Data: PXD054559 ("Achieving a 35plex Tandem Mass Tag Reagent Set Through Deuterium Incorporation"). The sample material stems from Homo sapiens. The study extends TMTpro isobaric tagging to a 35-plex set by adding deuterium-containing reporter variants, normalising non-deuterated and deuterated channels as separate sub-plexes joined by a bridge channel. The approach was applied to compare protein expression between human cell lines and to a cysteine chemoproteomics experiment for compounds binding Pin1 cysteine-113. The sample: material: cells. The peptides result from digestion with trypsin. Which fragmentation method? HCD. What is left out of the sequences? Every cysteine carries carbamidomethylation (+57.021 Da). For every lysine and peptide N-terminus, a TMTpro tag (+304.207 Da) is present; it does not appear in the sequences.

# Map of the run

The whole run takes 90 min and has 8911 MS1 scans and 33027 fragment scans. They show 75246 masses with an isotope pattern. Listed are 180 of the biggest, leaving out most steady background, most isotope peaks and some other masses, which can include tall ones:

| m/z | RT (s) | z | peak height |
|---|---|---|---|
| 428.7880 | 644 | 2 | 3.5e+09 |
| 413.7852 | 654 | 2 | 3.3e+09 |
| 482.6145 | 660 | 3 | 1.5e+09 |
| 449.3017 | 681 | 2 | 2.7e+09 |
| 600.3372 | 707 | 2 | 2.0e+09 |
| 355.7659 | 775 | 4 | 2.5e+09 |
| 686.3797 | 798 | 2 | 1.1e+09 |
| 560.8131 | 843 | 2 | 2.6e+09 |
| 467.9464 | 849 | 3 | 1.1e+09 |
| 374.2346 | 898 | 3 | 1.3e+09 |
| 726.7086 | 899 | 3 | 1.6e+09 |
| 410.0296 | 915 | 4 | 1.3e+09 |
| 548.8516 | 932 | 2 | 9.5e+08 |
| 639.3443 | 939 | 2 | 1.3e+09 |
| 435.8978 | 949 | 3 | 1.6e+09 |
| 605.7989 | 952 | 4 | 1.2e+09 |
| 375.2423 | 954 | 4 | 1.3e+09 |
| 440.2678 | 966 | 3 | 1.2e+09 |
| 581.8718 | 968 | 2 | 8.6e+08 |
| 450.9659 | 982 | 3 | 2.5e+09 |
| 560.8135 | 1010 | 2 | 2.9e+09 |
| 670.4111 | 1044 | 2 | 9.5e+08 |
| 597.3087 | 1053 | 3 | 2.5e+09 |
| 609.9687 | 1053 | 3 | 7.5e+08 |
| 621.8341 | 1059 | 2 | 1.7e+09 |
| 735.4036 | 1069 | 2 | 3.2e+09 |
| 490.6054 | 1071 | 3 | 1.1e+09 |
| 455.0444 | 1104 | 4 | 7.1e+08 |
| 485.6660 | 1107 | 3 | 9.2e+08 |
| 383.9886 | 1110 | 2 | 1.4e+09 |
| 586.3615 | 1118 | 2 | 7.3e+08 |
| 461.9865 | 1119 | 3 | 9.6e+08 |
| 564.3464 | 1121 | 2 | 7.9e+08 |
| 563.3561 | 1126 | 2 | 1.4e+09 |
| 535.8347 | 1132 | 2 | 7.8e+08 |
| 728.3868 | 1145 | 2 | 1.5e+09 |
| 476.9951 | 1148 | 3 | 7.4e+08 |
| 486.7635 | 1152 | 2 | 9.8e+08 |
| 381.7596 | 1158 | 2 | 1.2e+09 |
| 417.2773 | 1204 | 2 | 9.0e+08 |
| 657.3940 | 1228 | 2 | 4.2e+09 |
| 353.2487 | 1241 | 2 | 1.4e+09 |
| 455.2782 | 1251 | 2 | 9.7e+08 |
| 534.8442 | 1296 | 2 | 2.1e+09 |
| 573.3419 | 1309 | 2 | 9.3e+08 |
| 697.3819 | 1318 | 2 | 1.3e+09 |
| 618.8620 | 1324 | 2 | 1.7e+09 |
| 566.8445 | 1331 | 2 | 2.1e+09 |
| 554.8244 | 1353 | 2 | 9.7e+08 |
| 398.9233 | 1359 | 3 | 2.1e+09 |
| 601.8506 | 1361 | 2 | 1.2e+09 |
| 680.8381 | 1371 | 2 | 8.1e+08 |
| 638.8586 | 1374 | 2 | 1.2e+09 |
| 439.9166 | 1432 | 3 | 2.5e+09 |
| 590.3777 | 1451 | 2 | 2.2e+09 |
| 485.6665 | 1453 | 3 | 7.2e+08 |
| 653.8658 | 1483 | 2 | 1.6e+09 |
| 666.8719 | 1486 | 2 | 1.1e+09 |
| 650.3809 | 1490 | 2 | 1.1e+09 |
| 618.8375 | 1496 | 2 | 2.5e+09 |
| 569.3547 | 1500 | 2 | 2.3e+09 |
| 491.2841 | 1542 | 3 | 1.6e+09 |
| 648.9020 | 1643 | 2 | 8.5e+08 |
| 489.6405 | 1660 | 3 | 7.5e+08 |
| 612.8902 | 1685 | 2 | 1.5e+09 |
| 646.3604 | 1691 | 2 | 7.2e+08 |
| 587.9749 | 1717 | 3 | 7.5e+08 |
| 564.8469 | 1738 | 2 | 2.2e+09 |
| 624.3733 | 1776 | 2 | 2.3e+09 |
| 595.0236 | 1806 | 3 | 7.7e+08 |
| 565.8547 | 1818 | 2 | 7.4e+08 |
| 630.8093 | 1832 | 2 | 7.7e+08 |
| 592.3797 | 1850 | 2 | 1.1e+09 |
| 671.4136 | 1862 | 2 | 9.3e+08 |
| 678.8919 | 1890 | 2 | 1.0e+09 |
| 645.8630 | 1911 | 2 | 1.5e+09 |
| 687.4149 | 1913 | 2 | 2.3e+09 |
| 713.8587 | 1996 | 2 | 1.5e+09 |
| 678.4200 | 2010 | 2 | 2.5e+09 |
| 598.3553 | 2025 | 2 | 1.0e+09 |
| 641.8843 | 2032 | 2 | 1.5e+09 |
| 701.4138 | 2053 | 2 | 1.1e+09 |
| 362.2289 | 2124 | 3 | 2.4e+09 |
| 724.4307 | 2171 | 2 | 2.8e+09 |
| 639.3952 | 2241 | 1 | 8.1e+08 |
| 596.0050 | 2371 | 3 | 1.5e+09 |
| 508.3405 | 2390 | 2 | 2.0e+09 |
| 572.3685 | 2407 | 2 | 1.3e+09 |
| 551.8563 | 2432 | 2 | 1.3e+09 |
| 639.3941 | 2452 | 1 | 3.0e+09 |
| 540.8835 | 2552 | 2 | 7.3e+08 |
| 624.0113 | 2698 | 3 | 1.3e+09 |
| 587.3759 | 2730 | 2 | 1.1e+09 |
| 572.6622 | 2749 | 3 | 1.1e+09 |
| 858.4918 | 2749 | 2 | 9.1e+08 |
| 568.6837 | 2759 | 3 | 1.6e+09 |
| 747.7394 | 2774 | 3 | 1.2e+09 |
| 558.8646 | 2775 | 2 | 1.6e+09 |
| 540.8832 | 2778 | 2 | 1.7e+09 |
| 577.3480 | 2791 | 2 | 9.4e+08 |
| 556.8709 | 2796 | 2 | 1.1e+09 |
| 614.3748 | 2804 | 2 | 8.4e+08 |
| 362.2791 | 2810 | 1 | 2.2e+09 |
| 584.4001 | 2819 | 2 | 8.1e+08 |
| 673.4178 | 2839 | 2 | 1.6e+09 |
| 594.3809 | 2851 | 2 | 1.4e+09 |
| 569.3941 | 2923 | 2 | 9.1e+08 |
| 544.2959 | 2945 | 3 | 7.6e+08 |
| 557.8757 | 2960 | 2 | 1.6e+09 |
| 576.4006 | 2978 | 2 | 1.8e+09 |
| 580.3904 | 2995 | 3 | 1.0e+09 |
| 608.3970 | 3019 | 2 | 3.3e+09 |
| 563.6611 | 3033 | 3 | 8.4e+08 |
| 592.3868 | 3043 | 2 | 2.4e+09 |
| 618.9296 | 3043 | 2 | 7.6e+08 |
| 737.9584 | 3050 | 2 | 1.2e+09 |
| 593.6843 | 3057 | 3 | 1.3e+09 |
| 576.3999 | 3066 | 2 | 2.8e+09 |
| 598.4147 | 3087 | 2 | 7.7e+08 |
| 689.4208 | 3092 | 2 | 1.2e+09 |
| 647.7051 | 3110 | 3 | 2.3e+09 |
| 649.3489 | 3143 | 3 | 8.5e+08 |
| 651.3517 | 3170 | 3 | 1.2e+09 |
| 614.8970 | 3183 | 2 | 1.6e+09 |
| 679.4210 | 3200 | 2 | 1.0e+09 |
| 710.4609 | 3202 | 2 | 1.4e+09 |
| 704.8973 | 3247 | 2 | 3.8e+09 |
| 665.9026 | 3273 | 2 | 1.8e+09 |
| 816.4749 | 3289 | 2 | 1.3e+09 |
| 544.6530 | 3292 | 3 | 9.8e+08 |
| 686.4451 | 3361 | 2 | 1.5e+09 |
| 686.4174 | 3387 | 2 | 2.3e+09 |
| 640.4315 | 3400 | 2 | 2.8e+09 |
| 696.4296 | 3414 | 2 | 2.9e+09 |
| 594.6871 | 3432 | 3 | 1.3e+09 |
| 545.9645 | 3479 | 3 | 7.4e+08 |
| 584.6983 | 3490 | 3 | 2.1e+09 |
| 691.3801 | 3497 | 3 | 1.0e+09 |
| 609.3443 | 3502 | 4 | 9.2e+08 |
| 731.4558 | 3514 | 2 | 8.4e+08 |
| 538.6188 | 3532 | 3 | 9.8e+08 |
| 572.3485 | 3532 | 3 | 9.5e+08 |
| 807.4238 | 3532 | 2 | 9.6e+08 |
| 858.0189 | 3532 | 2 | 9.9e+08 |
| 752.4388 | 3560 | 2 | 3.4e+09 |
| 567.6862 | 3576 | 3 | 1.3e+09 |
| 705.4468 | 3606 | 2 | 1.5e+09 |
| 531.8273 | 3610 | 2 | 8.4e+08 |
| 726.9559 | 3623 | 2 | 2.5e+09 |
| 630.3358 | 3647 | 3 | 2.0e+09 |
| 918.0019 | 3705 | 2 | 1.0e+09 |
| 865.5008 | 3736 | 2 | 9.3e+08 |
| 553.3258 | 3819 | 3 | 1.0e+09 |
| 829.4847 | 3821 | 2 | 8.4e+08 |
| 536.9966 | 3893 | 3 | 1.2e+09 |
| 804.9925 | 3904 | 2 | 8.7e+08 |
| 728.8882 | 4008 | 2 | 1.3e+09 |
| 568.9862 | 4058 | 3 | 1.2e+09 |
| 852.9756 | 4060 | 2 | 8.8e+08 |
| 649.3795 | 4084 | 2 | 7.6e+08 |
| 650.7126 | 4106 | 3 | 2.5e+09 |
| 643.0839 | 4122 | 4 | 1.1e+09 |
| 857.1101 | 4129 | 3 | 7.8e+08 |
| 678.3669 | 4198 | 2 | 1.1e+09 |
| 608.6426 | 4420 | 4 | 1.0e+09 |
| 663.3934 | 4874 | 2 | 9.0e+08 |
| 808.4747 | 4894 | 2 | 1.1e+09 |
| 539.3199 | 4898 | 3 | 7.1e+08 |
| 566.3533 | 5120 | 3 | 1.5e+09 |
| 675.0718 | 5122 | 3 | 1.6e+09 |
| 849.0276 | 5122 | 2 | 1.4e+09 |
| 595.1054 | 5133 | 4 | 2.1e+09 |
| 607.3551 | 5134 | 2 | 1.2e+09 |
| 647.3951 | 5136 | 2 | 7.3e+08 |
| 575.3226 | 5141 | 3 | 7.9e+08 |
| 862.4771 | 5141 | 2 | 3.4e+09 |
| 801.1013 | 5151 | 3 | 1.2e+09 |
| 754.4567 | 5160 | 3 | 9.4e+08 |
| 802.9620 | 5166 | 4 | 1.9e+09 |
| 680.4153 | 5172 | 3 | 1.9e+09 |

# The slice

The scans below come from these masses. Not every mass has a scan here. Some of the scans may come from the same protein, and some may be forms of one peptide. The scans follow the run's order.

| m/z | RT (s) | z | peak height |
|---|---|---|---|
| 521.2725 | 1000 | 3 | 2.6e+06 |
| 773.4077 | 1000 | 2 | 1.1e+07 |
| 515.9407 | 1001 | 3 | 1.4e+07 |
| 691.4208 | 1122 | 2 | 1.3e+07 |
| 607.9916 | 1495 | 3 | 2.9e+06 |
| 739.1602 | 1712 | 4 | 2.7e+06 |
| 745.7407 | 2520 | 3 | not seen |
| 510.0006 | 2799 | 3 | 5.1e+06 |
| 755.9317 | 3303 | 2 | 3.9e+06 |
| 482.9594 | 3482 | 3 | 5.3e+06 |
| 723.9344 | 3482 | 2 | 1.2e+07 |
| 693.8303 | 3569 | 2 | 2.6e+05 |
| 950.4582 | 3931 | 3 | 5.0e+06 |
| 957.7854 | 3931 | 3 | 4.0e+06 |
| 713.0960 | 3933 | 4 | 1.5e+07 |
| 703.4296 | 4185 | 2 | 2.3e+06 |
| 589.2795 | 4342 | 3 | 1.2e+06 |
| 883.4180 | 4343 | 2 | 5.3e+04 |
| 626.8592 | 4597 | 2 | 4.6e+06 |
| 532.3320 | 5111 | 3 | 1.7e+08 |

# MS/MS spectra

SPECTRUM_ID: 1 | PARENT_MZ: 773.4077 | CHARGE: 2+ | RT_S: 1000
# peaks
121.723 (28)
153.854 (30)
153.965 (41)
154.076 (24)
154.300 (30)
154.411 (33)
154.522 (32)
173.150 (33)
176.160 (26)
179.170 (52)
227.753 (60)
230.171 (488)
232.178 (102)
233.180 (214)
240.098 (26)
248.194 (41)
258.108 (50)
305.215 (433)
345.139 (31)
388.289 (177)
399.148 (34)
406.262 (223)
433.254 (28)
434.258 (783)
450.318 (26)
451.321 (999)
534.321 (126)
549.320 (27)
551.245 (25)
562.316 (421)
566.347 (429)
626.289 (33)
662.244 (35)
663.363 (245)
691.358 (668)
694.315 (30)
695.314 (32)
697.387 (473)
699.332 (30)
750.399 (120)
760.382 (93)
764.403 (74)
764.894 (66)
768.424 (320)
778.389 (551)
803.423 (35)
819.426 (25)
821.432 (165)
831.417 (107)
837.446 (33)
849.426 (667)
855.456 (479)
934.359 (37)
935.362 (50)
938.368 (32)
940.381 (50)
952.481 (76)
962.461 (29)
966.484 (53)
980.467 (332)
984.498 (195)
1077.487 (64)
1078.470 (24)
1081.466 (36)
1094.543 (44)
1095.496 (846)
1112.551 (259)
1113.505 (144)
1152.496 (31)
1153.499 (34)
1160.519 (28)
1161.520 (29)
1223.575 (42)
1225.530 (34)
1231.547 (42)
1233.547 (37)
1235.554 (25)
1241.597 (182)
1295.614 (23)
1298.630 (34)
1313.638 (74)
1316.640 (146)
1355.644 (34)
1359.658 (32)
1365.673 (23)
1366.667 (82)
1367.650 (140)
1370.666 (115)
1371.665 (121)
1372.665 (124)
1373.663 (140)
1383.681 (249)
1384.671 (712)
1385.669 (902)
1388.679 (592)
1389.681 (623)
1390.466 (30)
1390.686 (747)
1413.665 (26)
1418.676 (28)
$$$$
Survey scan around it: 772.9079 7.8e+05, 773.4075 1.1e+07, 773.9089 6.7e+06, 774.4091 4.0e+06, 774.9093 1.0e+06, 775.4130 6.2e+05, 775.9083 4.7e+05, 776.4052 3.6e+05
Leading candidate: EQESAMDK
Est. probability: 99%
Source protein: General transcription factor 3C polypeptide 1 (GTF3C1, Q12789)
Matched peaks: 240.098 QE-18 internal; 258.108 QE internal; 305.215 cleaved tag; 345.139 QES internal; 406.262 a(1); 434.258 b(1); 451.321 y(1); 534.321 a(2); 549.320 y(2)-17; 562.316 b(2); 566.347 y(2); 663.363 a(3); 691.358 b(3); 697.387 y(3); 750.399 a(4); 760.382 b(4)-18; 764.403 p-18^2; 764.894 p-17^2; 768.424 y(4); 778.389 b(4); 821.432 a(5); 831.417 b(5)-18; 837.446 y(5)-18; 849.426 b(5); 855.456 y(5); 962.461 b(6)-18; 966.484 y(6)-18; 980.467 b(6); 984.498 y(6); 1077.487 b(7)-18; 1078.470 b(7)-17; 1094.543 y(7)-18; 1095.496 b(7); 1112.551 y(7)

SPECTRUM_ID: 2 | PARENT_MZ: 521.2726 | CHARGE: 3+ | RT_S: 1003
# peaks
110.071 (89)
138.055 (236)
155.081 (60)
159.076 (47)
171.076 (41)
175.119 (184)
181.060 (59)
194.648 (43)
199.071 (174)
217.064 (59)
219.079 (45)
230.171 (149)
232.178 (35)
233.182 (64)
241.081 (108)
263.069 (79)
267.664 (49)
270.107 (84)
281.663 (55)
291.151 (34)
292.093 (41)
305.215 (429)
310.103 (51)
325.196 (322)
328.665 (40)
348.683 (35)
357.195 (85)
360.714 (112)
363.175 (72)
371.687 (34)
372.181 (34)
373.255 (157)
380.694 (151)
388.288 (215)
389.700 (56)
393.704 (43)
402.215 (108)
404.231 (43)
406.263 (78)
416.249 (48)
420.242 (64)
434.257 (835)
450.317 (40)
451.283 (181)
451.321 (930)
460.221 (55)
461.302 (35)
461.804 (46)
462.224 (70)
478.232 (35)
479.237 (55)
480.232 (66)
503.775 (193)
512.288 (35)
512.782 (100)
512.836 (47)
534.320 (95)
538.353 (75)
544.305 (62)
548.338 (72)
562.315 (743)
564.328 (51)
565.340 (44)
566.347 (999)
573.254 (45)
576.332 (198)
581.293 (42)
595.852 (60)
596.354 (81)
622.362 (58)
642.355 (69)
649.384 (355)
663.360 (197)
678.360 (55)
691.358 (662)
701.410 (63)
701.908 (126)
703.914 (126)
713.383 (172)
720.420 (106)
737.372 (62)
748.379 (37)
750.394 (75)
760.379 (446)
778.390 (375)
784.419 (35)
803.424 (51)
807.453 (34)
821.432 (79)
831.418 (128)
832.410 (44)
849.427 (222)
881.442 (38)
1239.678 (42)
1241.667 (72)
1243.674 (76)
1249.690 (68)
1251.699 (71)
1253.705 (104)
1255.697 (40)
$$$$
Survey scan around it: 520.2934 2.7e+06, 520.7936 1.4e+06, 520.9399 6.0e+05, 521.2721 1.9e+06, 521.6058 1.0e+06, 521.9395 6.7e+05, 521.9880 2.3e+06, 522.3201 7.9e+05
Relative to scan 1, the neutral mass is about 16.00 Da heavier. The peaks in common include that scan's b(1), b(2), b(3), b(4), b(5), y(1) and y(2). Shifted by that mass: that scan's y(3) to 713.383, y(4) to 784.419.
Leading candidate: EQESAM(ox)DK
Est. probability: 99%
Source protein: General transcription factor 3C polypeptide 1 (GTF3C1, Q12789)
Matched peaks: 159.076 SA internal; 219.079 AM(ox) internal; 263.069 M(ox)D internal; 305.215 cleaved tag; 325.196 y(3)-64^2; 348.683 y(3)-17^2; 357.195 y(3)^2; 406.263 a(1); 434.257 b(1); 451.321 y(1); 534.320 a(2); 544.305 b(2)-18; 548.338 y(2)-18; 562.315 b(2); 566.347 y(2); 649.384 y(3)-64; 663.360 a(3); 691.358 b(3); 713.383 y(3); 720.420 y(4)-64; 750.394 a(4); 760.379 b(4)-18; 778.390 b(4); 784.419 y(4); 807.453 y(5)-64; 821.432 a(5); 831.418 b(5)-18; 849.427 b(5)

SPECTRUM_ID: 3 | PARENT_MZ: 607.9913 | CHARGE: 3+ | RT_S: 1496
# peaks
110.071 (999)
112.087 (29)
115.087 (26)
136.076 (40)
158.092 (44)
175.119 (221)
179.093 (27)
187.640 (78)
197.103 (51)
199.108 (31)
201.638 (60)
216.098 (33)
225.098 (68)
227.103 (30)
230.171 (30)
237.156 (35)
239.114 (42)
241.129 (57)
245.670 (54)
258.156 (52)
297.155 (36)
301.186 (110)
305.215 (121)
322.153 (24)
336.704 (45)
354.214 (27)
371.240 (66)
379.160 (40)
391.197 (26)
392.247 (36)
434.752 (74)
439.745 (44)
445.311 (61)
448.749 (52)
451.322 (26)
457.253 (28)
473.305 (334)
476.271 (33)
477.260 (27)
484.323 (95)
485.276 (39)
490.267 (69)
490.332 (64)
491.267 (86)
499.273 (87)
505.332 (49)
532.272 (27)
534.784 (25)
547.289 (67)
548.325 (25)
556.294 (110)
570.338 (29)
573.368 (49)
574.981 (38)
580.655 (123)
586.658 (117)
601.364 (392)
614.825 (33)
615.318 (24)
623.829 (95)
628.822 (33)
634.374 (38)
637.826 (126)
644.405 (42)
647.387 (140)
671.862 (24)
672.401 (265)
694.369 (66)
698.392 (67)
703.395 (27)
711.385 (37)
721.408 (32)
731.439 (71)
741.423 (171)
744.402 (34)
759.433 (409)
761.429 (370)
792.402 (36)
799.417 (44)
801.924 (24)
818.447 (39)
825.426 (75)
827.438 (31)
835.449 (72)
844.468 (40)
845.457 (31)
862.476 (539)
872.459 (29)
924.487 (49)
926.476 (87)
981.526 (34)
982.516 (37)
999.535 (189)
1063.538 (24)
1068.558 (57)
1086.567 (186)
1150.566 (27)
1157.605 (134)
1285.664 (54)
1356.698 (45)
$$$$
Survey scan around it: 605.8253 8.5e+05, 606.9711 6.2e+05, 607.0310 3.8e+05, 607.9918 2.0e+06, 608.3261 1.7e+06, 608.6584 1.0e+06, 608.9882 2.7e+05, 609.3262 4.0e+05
Leading candidate: PAQASHTNYLLM(ox)R
Est. probability: 99%
Source protein: General transcription factor 3C polypeptide 1 (GTF3C1, Q12789)
Matched peaks: 110.071 imm H; 112.087 imm R-17; 136.076 imm Y; 158.092 y(1)-17; 175.119 y(1); 197.103 SH-28 internal; 216.098 TN internal; 225.098 SH internal; 239.114 HT internal; 258.156 y(2)-64; 305.215 cleaved tag; 322.153 y(2); 371.240 y(3)-64; 379.160 TNY internal; 391.197 NYL internal; 439.745 b(6)-18^2; 445.311 a(2); 448.749 b(6)^2; 473.305 b(2); 484.323 y(4)-64; 490.267 b(7)-18^2; 499.273 b(7)^2; 532.272 y(8)^2; 547.289 b(8)-18^2; 548.325 y(4); 556.294 b(8)^2; 573.368 a(3); 586.658 p-64^3; 601.364 b(3); 628.822 b(9)-18^2; 637.826 b(9)^2; 644.405 a(4); 647.387 y(5)-64; 672.401 b(4); 694.369 b(10)^2; 711.385 y(5); 731.439 a(5); 741.423 b(5)-18; 759.433 b(5); 761.429 y(6)-64; 825.426 y(6); 862.476 y(7)-64; 926.476 y(7); 999.535 y(8)-64; 1063.538 y(8); 1086.567 y(9)-64; 1150.566 y(9); 1157.605 y(10)-64; 1285.664 y(11)-64; 1356.698 y(12)-64

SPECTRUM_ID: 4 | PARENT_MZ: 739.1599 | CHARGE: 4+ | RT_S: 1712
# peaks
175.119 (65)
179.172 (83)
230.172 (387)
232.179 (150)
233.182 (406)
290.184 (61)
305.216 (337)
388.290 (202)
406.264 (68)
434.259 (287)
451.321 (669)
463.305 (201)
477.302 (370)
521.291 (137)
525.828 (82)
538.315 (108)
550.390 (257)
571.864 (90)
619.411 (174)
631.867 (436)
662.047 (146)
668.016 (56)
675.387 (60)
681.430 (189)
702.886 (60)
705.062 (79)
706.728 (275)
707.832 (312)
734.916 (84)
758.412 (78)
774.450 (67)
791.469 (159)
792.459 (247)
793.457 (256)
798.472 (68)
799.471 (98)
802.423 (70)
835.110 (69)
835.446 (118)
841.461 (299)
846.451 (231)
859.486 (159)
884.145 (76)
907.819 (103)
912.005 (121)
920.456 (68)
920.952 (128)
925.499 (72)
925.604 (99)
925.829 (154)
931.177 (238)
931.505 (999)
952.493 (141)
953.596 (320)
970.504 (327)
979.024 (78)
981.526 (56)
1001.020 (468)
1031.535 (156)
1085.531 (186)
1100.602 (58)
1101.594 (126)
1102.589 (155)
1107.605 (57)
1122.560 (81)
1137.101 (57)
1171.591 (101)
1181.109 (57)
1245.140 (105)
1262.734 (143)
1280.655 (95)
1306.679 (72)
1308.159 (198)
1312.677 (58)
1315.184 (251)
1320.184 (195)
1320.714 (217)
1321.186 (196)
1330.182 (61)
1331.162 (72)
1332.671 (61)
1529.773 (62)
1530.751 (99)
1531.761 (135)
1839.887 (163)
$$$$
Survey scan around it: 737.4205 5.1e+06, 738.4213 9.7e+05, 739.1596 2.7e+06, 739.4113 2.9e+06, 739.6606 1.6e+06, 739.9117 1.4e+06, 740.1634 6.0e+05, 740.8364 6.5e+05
Leading candidate: ESKPPDSSKDECMVK
Est. probability: 99%
Source protein: Serotransferrin (TF, Q29443, Bos taurus), a common contaminant
Matched peaks: 305.216 cleaved tag; 406.264 a(1); 434.259 b(1); 451.321 y(1); 477.302 b(3)^2; 521.291 b(2); 525.828 b(4)^2; 550.390 y(2); 631.867 b(6)^2; 662.047 b(10)^3; 675.387 b(7)^2; 681.430 y(3); 705.062 b(11)^3; 835.110 b(14)^3; 835.446 b(14)^3+i; 841.461 y(4); 846.451 y(9)^2; 925.604 a(3); 952.493 y(11)^2; 953.596 b(3); 970.504 y(5); 1001.020 y(12)^2; 1085.531 y(6); 1137.101 b(12)^2; 1262.734 b(6)

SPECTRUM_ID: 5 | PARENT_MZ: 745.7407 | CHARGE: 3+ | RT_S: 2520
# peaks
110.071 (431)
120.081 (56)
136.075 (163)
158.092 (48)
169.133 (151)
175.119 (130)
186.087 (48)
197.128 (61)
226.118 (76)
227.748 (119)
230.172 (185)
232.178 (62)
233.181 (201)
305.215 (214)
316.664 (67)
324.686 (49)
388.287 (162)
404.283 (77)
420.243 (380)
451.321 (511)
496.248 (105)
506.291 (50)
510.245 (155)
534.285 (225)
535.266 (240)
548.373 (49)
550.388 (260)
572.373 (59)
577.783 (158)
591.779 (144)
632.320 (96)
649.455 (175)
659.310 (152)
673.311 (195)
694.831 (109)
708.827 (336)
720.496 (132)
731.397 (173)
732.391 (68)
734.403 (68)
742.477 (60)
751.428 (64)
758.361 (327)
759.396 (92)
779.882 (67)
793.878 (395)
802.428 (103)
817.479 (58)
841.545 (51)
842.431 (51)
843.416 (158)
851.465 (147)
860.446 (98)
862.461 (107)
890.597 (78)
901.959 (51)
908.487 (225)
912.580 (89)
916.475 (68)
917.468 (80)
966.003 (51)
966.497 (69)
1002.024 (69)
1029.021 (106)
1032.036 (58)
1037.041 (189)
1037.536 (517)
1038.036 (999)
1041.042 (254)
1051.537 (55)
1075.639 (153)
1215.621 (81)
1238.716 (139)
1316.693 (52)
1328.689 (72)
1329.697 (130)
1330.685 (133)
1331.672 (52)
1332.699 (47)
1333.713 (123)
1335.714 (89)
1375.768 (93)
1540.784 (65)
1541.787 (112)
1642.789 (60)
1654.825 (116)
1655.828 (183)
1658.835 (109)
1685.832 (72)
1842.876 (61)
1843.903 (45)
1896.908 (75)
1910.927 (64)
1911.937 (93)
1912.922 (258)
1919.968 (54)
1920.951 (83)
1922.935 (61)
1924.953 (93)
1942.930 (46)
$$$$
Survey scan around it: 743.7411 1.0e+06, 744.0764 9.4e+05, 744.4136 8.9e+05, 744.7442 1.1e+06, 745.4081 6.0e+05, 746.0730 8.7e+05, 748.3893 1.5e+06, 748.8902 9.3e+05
Leading candidate: unknown

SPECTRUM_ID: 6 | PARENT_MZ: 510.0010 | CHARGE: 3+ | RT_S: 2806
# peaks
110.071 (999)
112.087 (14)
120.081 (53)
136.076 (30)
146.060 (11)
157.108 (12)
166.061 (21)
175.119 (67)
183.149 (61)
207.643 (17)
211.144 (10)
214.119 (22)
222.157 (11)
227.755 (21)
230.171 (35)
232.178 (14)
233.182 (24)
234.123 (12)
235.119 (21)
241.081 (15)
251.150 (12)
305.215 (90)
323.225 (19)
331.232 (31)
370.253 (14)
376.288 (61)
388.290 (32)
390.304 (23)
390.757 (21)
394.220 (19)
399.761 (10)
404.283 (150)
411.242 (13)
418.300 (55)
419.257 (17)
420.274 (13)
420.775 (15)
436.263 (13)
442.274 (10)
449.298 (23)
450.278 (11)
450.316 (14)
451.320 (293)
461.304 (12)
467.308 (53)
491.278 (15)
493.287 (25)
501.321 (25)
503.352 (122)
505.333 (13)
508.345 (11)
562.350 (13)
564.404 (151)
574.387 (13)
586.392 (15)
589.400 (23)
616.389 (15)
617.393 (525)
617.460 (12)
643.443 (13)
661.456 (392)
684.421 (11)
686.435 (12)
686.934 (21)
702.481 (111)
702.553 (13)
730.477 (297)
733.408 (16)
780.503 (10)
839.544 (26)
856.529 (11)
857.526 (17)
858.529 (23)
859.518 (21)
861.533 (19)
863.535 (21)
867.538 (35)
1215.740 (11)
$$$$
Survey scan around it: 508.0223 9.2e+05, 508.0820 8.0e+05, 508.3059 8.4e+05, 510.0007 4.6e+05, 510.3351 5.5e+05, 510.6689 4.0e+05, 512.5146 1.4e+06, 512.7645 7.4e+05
Leading candidate: VVNLHPLK
Est. probability: 99%
Source protein: General transcription factor 3C polypeptide 1 (GTF3C1, Q12789)
Matched peaks: 110.071 imm H; 183.149 PL-28 internal; 211.144 PL internal; 214.119 VN internal; 235.119 HP internal; 251.150 LH internal; 305.215 cleaved tag; 331.232 y(3)^2; 376.288 a(1); 399.761 y(4)^2; 404.283 b(1); 451.320 y(1); 503.352 b(2); 564.404 y(2); 589.400 a(3); 617.393 b(3); 643.443 y(3)-18; 661.456 y(3); 702.481 a(4); 730.477 b(4); 780.503 y(4)-18; 839.544 a(5); 867.538 b(5)

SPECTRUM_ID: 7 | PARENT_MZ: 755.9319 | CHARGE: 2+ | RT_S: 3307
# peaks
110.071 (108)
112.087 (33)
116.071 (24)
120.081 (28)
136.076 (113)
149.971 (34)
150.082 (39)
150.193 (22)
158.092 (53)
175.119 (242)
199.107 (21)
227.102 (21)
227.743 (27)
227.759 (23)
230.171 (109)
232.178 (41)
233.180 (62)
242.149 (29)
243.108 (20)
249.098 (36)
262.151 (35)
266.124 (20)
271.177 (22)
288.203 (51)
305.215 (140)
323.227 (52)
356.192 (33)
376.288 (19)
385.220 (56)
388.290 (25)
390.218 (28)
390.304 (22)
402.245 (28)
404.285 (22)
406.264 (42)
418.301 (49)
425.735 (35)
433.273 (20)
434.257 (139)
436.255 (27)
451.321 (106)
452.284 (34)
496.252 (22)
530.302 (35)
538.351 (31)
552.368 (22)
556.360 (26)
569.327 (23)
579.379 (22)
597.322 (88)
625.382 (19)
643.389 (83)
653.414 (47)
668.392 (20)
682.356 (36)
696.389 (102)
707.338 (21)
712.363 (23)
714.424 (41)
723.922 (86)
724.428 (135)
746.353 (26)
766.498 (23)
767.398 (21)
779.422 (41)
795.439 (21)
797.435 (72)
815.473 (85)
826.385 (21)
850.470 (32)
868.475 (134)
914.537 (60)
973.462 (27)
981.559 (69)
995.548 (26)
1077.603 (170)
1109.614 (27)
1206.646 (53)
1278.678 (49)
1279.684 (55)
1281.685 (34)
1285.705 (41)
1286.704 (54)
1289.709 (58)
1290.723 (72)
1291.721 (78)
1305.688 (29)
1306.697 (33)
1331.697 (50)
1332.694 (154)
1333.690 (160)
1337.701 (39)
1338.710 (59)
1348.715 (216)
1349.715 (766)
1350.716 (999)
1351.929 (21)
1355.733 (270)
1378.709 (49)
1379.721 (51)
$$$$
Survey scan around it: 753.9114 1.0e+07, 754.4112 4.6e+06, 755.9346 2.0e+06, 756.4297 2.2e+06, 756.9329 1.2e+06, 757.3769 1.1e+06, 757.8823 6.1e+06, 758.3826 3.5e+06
Leading candidate: EYVTALQNLR
Est. probability: 99%
Source protein: Serotransferrin (TF, Q29443, Bos taurus), a common contaminant
Matched peaks: 112.087 imm R-17; 136.076 imm Y; 158.092 y(1)-17; 175.119 y(1); 271.177 y(2)-17; 288.203 y(2); 305.215 cleaved tag; 356.192 LQN internal; 385.220 y(3)-17; 402.245 y(3); 406.264 a(1); 434.257 b(1); 530.302 y(4); 569.327 a(2); 597.322 b(2); 643.389 y(5); 668.392 a(3); 696.389 b(3); 714.424 y(6); 779.422 b(4)-18; 797.435 b(4); 815.473 y(7); 850.470 b(5)-18; 868.475 b(5); 914.537 y(8); 981.559 b(6); 1077.603 y(9); 1109.614 b(7)

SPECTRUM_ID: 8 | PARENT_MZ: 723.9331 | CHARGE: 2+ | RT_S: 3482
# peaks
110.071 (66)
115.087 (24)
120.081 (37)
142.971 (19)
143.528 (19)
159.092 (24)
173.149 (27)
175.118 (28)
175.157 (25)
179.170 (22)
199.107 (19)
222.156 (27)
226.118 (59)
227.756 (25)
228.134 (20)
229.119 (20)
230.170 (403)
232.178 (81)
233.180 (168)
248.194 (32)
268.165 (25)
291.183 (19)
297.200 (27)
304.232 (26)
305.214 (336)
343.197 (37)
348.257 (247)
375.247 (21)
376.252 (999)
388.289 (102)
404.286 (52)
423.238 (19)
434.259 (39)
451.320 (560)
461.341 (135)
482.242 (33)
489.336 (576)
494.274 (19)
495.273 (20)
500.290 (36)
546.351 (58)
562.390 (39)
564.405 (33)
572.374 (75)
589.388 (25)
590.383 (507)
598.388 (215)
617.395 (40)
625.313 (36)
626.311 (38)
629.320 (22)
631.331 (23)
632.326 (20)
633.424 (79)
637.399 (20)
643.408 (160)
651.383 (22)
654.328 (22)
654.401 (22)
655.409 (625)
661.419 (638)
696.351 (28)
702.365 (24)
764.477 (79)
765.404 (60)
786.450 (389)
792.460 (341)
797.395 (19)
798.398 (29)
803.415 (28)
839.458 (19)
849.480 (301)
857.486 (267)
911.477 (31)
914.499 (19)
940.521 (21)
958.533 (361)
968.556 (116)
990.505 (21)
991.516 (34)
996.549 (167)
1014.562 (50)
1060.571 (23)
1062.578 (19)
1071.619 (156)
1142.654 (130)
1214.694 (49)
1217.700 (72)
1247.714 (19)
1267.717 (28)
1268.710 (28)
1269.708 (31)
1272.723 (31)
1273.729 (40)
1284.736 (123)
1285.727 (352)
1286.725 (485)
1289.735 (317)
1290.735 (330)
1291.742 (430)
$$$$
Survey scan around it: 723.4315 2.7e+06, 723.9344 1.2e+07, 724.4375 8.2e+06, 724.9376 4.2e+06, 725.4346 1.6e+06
Leading candidate: AITAMGFK
Est. probability: 99%
Source protein: Probable ATP-dependent RNA helicase DDX27 (DDX27, Q96GQ7)
Matched peaks: 120.081 imm F; 305.214 cleaved tag; 348.257 a(1); 376.252 b(1); 451.320 y(1); 461.341 a(2); 489.336 b(2); 562.390 a(3); 572.374 b(3)-18; 590.383 b(3); 598.388 y(2); 633.424 a(4); 637.399 y(3)-18; 643.408 b(4)-18; 655.409 y(3); 661.419 b(4); 786.450 y(4); 792.460 b(5); 849.480 b(6); 857.486 y(5); 940.521 y(6)-18; 958.533 y(6); 968.556 a(7); 996.549 b(7); 1071.619 y(7)

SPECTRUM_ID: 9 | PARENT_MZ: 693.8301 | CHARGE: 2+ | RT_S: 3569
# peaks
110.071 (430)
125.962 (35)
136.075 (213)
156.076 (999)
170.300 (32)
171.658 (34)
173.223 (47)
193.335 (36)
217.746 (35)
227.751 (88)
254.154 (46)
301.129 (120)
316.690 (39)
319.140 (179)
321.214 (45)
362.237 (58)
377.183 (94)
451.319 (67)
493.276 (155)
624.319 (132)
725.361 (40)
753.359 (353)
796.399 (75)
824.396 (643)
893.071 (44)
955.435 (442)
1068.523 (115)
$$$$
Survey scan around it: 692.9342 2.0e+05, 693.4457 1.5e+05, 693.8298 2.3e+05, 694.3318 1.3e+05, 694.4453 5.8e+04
Leading candidate: GMMEAMLYH
Est. probability: 99%
Source protein: General transcription factor 3C polypeptide 1 (GTF3C1, Q12789)
Matched peaks: 110.071 imm H; 136.075 imm Y; 156.076 y(1); 301.129 y(2)-18; 319.140 y(2); 362.237 b(1); 493.276 b(2); 624.319 b(3); 725.361 a(4); 753.359 b(4); 796.399 a(5); 824.396 b(5); 955.435 b(6); 1068.523 b(7)

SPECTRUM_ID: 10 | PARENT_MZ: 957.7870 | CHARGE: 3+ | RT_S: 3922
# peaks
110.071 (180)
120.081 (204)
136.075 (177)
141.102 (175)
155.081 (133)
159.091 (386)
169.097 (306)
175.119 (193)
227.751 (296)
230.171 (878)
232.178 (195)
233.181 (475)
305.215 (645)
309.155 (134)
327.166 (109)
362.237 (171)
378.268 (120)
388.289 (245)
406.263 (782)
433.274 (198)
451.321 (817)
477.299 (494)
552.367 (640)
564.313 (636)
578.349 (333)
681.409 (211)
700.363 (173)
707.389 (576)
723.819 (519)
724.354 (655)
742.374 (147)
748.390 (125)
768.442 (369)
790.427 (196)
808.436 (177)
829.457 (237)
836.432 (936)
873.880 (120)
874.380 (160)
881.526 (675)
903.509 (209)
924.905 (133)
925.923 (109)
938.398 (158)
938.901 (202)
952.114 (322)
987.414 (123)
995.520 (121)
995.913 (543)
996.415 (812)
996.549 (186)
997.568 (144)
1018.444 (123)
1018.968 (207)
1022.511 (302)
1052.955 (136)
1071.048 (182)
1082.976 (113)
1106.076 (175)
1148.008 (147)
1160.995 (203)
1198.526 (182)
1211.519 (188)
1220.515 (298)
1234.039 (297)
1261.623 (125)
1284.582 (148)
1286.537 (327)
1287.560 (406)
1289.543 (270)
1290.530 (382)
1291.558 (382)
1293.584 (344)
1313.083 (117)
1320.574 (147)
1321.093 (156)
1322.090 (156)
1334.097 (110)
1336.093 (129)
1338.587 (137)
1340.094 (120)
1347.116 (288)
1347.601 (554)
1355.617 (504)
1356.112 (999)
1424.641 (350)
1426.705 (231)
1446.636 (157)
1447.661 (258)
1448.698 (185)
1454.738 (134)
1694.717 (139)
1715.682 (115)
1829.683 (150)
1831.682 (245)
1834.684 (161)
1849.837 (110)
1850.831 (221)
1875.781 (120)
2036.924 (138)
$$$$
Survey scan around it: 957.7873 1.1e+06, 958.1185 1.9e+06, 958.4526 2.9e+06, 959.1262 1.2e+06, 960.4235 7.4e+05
Leading candidate: not identified

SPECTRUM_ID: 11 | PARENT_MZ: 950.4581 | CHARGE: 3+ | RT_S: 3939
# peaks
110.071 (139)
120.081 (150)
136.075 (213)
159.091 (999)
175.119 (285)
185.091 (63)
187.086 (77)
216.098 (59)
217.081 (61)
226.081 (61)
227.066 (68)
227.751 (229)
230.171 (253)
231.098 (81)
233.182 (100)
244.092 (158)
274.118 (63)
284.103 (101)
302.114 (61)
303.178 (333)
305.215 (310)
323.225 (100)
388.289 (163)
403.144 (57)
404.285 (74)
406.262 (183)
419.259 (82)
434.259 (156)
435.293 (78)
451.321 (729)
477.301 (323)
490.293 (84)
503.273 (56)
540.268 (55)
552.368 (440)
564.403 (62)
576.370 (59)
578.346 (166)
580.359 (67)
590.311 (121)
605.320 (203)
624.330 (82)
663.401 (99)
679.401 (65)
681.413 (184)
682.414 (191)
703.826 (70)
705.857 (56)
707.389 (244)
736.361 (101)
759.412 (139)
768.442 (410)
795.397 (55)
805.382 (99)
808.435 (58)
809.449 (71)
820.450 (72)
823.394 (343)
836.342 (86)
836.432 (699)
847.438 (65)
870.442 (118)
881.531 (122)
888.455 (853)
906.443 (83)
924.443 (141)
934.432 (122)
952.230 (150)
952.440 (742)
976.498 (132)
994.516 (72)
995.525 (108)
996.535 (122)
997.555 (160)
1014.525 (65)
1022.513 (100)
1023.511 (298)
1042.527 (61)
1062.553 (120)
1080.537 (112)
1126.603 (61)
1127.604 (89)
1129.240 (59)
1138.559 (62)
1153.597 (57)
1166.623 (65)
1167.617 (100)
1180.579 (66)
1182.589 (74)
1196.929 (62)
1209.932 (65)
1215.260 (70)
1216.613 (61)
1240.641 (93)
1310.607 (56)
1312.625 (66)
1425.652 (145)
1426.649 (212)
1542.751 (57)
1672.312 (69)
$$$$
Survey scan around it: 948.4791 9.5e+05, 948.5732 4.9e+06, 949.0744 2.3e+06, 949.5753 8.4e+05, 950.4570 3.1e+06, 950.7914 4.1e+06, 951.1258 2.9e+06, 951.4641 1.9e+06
Leading candidate: TATEEWGTEDWNEDLSETK
Est. probability: 99%
Source protein: Ubiquitin-associated protein 2-like (UBAP2L, Q14157)
Matched peaks: 159.091 imm W; 305.215 cleaved tag; 403.144 GTED internal; 406.262 b(1); 451.321 y(1); 477.301 b(2); 552.368 y(2); 578.346 b(3); 663.401 y(3)-18; 681.413 y(3); 707.389 b(4); 768.442 y(4); 808.435 a(5); 836.432 b(5); 881.531 y(5); 994.516 a(6); 1022.513 b(6); 1180.579 b(8)

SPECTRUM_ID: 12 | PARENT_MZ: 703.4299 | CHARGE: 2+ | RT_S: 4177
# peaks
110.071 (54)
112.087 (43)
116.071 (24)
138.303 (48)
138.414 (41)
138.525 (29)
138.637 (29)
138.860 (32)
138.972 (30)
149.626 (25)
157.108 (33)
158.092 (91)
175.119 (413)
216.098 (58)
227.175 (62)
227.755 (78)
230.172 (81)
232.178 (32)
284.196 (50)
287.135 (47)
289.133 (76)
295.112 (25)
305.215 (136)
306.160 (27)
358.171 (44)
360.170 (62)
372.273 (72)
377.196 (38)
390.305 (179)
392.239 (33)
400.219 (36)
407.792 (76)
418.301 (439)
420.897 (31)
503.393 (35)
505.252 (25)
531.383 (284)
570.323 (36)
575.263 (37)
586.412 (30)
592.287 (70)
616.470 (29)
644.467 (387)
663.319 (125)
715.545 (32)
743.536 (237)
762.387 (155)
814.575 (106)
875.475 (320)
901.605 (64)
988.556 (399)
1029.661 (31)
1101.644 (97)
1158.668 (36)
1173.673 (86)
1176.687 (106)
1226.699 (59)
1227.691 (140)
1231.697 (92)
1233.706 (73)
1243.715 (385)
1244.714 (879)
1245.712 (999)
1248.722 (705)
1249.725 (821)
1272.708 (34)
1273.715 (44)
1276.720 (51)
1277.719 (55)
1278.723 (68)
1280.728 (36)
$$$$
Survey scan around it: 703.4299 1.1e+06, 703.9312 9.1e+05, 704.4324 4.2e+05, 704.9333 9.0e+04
Leading candidate: LIIVASQAMR
Est. probability: 99%
Source protein: General transcription factor 3C polypeptide 1 (GTF3C1, Q12789)
Matched peaks: 112.087 imm R-17; 157.108 y(1)-18; 158.092 y(1)-17; 175.119 y(1); 284.196 IVA internal; 287.135 ASQ internal; 289.133 y(2)-17; 305.215 cleaved tag; 306.160 y(2); 358.171 ASQA internal; 360.170 y(3)-17; 377.196 y(3); 390.305 a(1); 418.301 b(1); 503.393 a(2); 505.252 y(4); 531.383 b(2); 575.263 y(5)-17; 592.287 y(5); 616.470 a(3); 644.467 b(3); 663.319 y(6); 743.536 b(4); 762.387 y(7); 814.575 b(5); 875.475 y(8); 901.605 b(6); 988.556 y(9); 1029.661 b(7)

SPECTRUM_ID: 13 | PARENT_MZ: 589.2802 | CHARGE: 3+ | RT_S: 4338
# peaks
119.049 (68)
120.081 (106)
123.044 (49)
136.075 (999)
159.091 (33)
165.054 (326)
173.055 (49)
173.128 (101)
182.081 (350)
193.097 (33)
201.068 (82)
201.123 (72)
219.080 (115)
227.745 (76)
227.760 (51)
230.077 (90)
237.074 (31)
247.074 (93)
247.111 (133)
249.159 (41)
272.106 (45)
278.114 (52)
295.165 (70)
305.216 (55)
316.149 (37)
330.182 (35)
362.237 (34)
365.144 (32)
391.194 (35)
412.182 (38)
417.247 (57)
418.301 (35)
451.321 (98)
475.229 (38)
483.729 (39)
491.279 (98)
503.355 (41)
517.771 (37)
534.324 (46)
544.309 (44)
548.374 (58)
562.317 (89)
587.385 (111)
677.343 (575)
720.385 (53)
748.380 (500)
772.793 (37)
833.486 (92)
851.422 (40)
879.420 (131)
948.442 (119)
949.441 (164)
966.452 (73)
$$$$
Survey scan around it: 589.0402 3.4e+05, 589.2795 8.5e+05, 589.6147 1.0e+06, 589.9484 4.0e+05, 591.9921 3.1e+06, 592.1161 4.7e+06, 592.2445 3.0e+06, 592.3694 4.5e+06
Leading candidate: GEADAMSLDGGYLY
Est. probability: 99%
Source protein: Serotransferrin (TF, Q29443, Bos taurus), a common contaminant
Matched peaks: 136.075 imm Y; 173.055 DG internal; 173.128 SL-28 internal; 182.081 y(1); 201.068 MS-18 internal; 201.123 SL internal; 219.080 MS internal; 230.077 DGG internal; 278.114 GGY internal; 295.165 y(2); 305.216 cleaved tag; 316.149 SLD internal; 362.237 b(1); 491.279 b(2); 534.324 a(3); 544.309 b(3)-18; 562.317 b(3); 677.343 b(4); 720.385 a(5); 748.380 b(5); 851.422 a(6); 879.420 b(6); 948.442 b(7)-18; 966.452 b(7)

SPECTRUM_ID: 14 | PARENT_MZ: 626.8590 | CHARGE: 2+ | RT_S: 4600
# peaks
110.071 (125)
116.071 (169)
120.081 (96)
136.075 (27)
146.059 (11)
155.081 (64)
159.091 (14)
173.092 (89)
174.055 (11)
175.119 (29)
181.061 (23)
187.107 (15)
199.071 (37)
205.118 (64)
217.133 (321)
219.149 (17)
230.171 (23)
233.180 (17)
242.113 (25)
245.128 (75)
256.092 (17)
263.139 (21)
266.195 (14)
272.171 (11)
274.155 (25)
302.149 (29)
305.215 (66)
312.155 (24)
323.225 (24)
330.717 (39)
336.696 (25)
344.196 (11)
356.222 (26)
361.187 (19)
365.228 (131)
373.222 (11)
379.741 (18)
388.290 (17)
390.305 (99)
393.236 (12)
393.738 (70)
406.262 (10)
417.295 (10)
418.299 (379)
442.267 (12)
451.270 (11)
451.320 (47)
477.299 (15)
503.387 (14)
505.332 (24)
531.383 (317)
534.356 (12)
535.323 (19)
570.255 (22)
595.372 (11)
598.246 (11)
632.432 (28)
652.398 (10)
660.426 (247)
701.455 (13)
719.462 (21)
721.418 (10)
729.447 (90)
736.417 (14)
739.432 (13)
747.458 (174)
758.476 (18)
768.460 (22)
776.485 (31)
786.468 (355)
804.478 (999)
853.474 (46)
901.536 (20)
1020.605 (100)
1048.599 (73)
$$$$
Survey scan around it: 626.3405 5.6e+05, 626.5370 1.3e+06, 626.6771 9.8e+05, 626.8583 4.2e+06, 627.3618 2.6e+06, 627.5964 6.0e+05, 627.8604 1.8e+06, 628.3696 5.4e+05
Leading candidate: ILESGPFVS
Est. probability: 99%
Source protein: Serotransferrin (TF, Q29443, Bos taurus), a common contaminant
Matched peaks: 120.081 imm F; 155.081 GP internal; 187.107 y(2)-18; 205.118 y(2); 217.133 PF-28 internal; 242.113 SGP internal; 245.128 PF internal; 302.149 GPF internal; 305.215 cleaved tag; 344.196 PFV internal; 390.305 a(1); 418.299 b(1); 503.387 a(2); 531.383 b(2); 632.432 a(3); 660.426 b(3); 719.462 a(4); 729.447 b(4)-18; 747.458 b(4); 776.485 a(5); 786.468 b(5)-18; 804.478 b(5); 901.536 b(6); 1020.605 a(7); 1048.599 b(7)

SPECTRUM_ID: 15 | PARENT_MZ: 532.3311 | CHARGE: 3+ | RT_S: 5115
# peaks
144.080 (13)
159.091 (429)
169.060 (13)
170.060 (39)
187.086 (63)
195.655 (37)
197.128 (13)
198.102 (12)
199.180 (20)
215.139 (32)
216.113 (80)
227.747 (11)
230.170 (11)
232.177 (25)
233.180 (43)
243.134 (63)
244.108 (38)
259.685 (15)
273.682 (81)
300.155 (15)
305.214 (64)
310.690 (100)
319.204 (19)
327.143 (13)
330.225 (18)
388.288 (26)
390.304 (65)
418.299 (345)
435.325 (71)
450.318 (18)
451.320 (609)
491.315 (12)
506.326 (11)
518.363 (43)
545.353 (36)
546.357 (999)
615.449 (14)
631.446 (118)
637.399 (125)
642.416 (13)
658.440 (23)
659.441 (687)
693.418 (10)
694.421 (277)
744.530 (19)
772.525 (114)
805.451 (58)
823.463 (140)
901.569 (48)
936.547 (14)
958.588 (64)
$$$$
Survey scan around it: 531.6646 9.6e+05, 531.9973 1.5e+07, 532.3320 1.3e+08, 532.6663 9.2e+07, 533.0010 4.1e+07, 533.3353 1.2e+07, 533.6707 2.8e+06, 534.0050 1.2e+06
Leading candidate: IQILEGWK
Est. probability: 99%
Source protein: NAD(P)H dehydrogenase [quinone] 1 (NQO1, P15559)
Matched peaks: 159.091 imm W; 215.139 LE-28 internal; 216.113 GW-28 internal; 243.134 LE internal; 244.108 GW internal; 300.155 LEG internal; 305.214 cleaved tag; 310.690 y(2)-17^2; 319.204 y(2)^2; 390.304 a(1); 418.299 b(1); 451.320 y(1); 518.363 a(2); 546.357 b(2); 631.446 a(3); 637.399 y(2); 642.416 b(3)-17; 659.441 b(3); 694.421 y(3); 744.530 a(4); 772.525 b(4); 805.451 y(4)-18; 823.463 y(4); 901.569 b(5); 936.547 y(5); 958.588 b(6)

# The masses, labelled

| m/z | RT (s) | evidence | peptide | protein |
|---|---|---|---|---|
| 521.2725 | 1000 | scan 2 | EQESAM(ox)DK | GTF3C1 |
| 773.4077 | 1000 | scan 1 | EQESAMDK | GTF3C1 |
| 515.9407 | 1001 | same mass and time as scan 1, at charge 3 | EQESAMDK | GTF3C1 |
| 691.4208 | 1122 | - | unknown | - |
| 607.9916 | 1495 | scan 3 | PAQASHTNYLLM(ox)R | GTF3C1 |
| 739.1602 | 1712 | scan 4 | ESKPPDSSKDECMVK | TF of Bos taurus, a contaminant |
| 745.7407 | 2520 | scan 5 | unknown | - |
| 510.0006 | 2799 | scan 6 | VVNLHPLK | GTF3C1 |
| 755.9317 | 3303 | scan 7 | EYVTALQNLR | TF of Bos taurus, a contaminant |
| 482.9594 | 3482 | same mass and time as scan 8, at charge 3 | AITAMGFK | DDX27 |
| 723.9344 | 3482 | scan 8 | AITAMGFK | DDX27 |
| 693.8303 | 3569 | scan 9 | GMMEAMLYH | GTF3C1 |
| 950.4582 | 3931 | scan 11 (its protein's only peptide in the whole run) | TATEEWGTEDWNEDLSETK | UBAP2L (rests on one peptide) |
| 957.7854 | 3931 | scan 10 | unknown | - |
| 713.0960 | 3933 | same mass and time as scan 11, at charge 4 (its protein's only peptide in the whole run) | TATEEWGTEDWNEDLSETK | UBAP2L (rests on one peptide) |
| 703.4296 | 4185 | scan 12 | LIIVASQAMR | GTF3C1 |
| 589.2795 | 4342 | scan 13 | GEADAMSLDGGYLY | TF of Bos taurus, a contaminant |
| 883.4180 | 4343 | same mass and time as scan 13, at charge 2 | GEADAMSLDGGYLY | TF of Bos taurus, a contaminant |
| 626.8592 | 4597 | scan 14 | ILESGPFVS | TF of Bos taurus, a contaminant |
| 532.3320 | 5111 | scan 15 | IQILEGWK | NQO1 |

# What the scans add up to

- Scans 1, 2, 3, 6, 9 and 12: 5 peptides of General transcription factor 3C polypeptide 1 (GTF3C1, Q12789). These scans cover residues 149-158, 522-529, 1077-1084, 1637-1649 and 2001-2009 of its 2109 residues.
- Scans 4, 7, 13 and 14: 4 peptides of Serotransferrin (TF, Q29443, Bos taurus), a common contaminant. These scans cover residues 48-56, 341-365 and 406-419 of its 704 residues.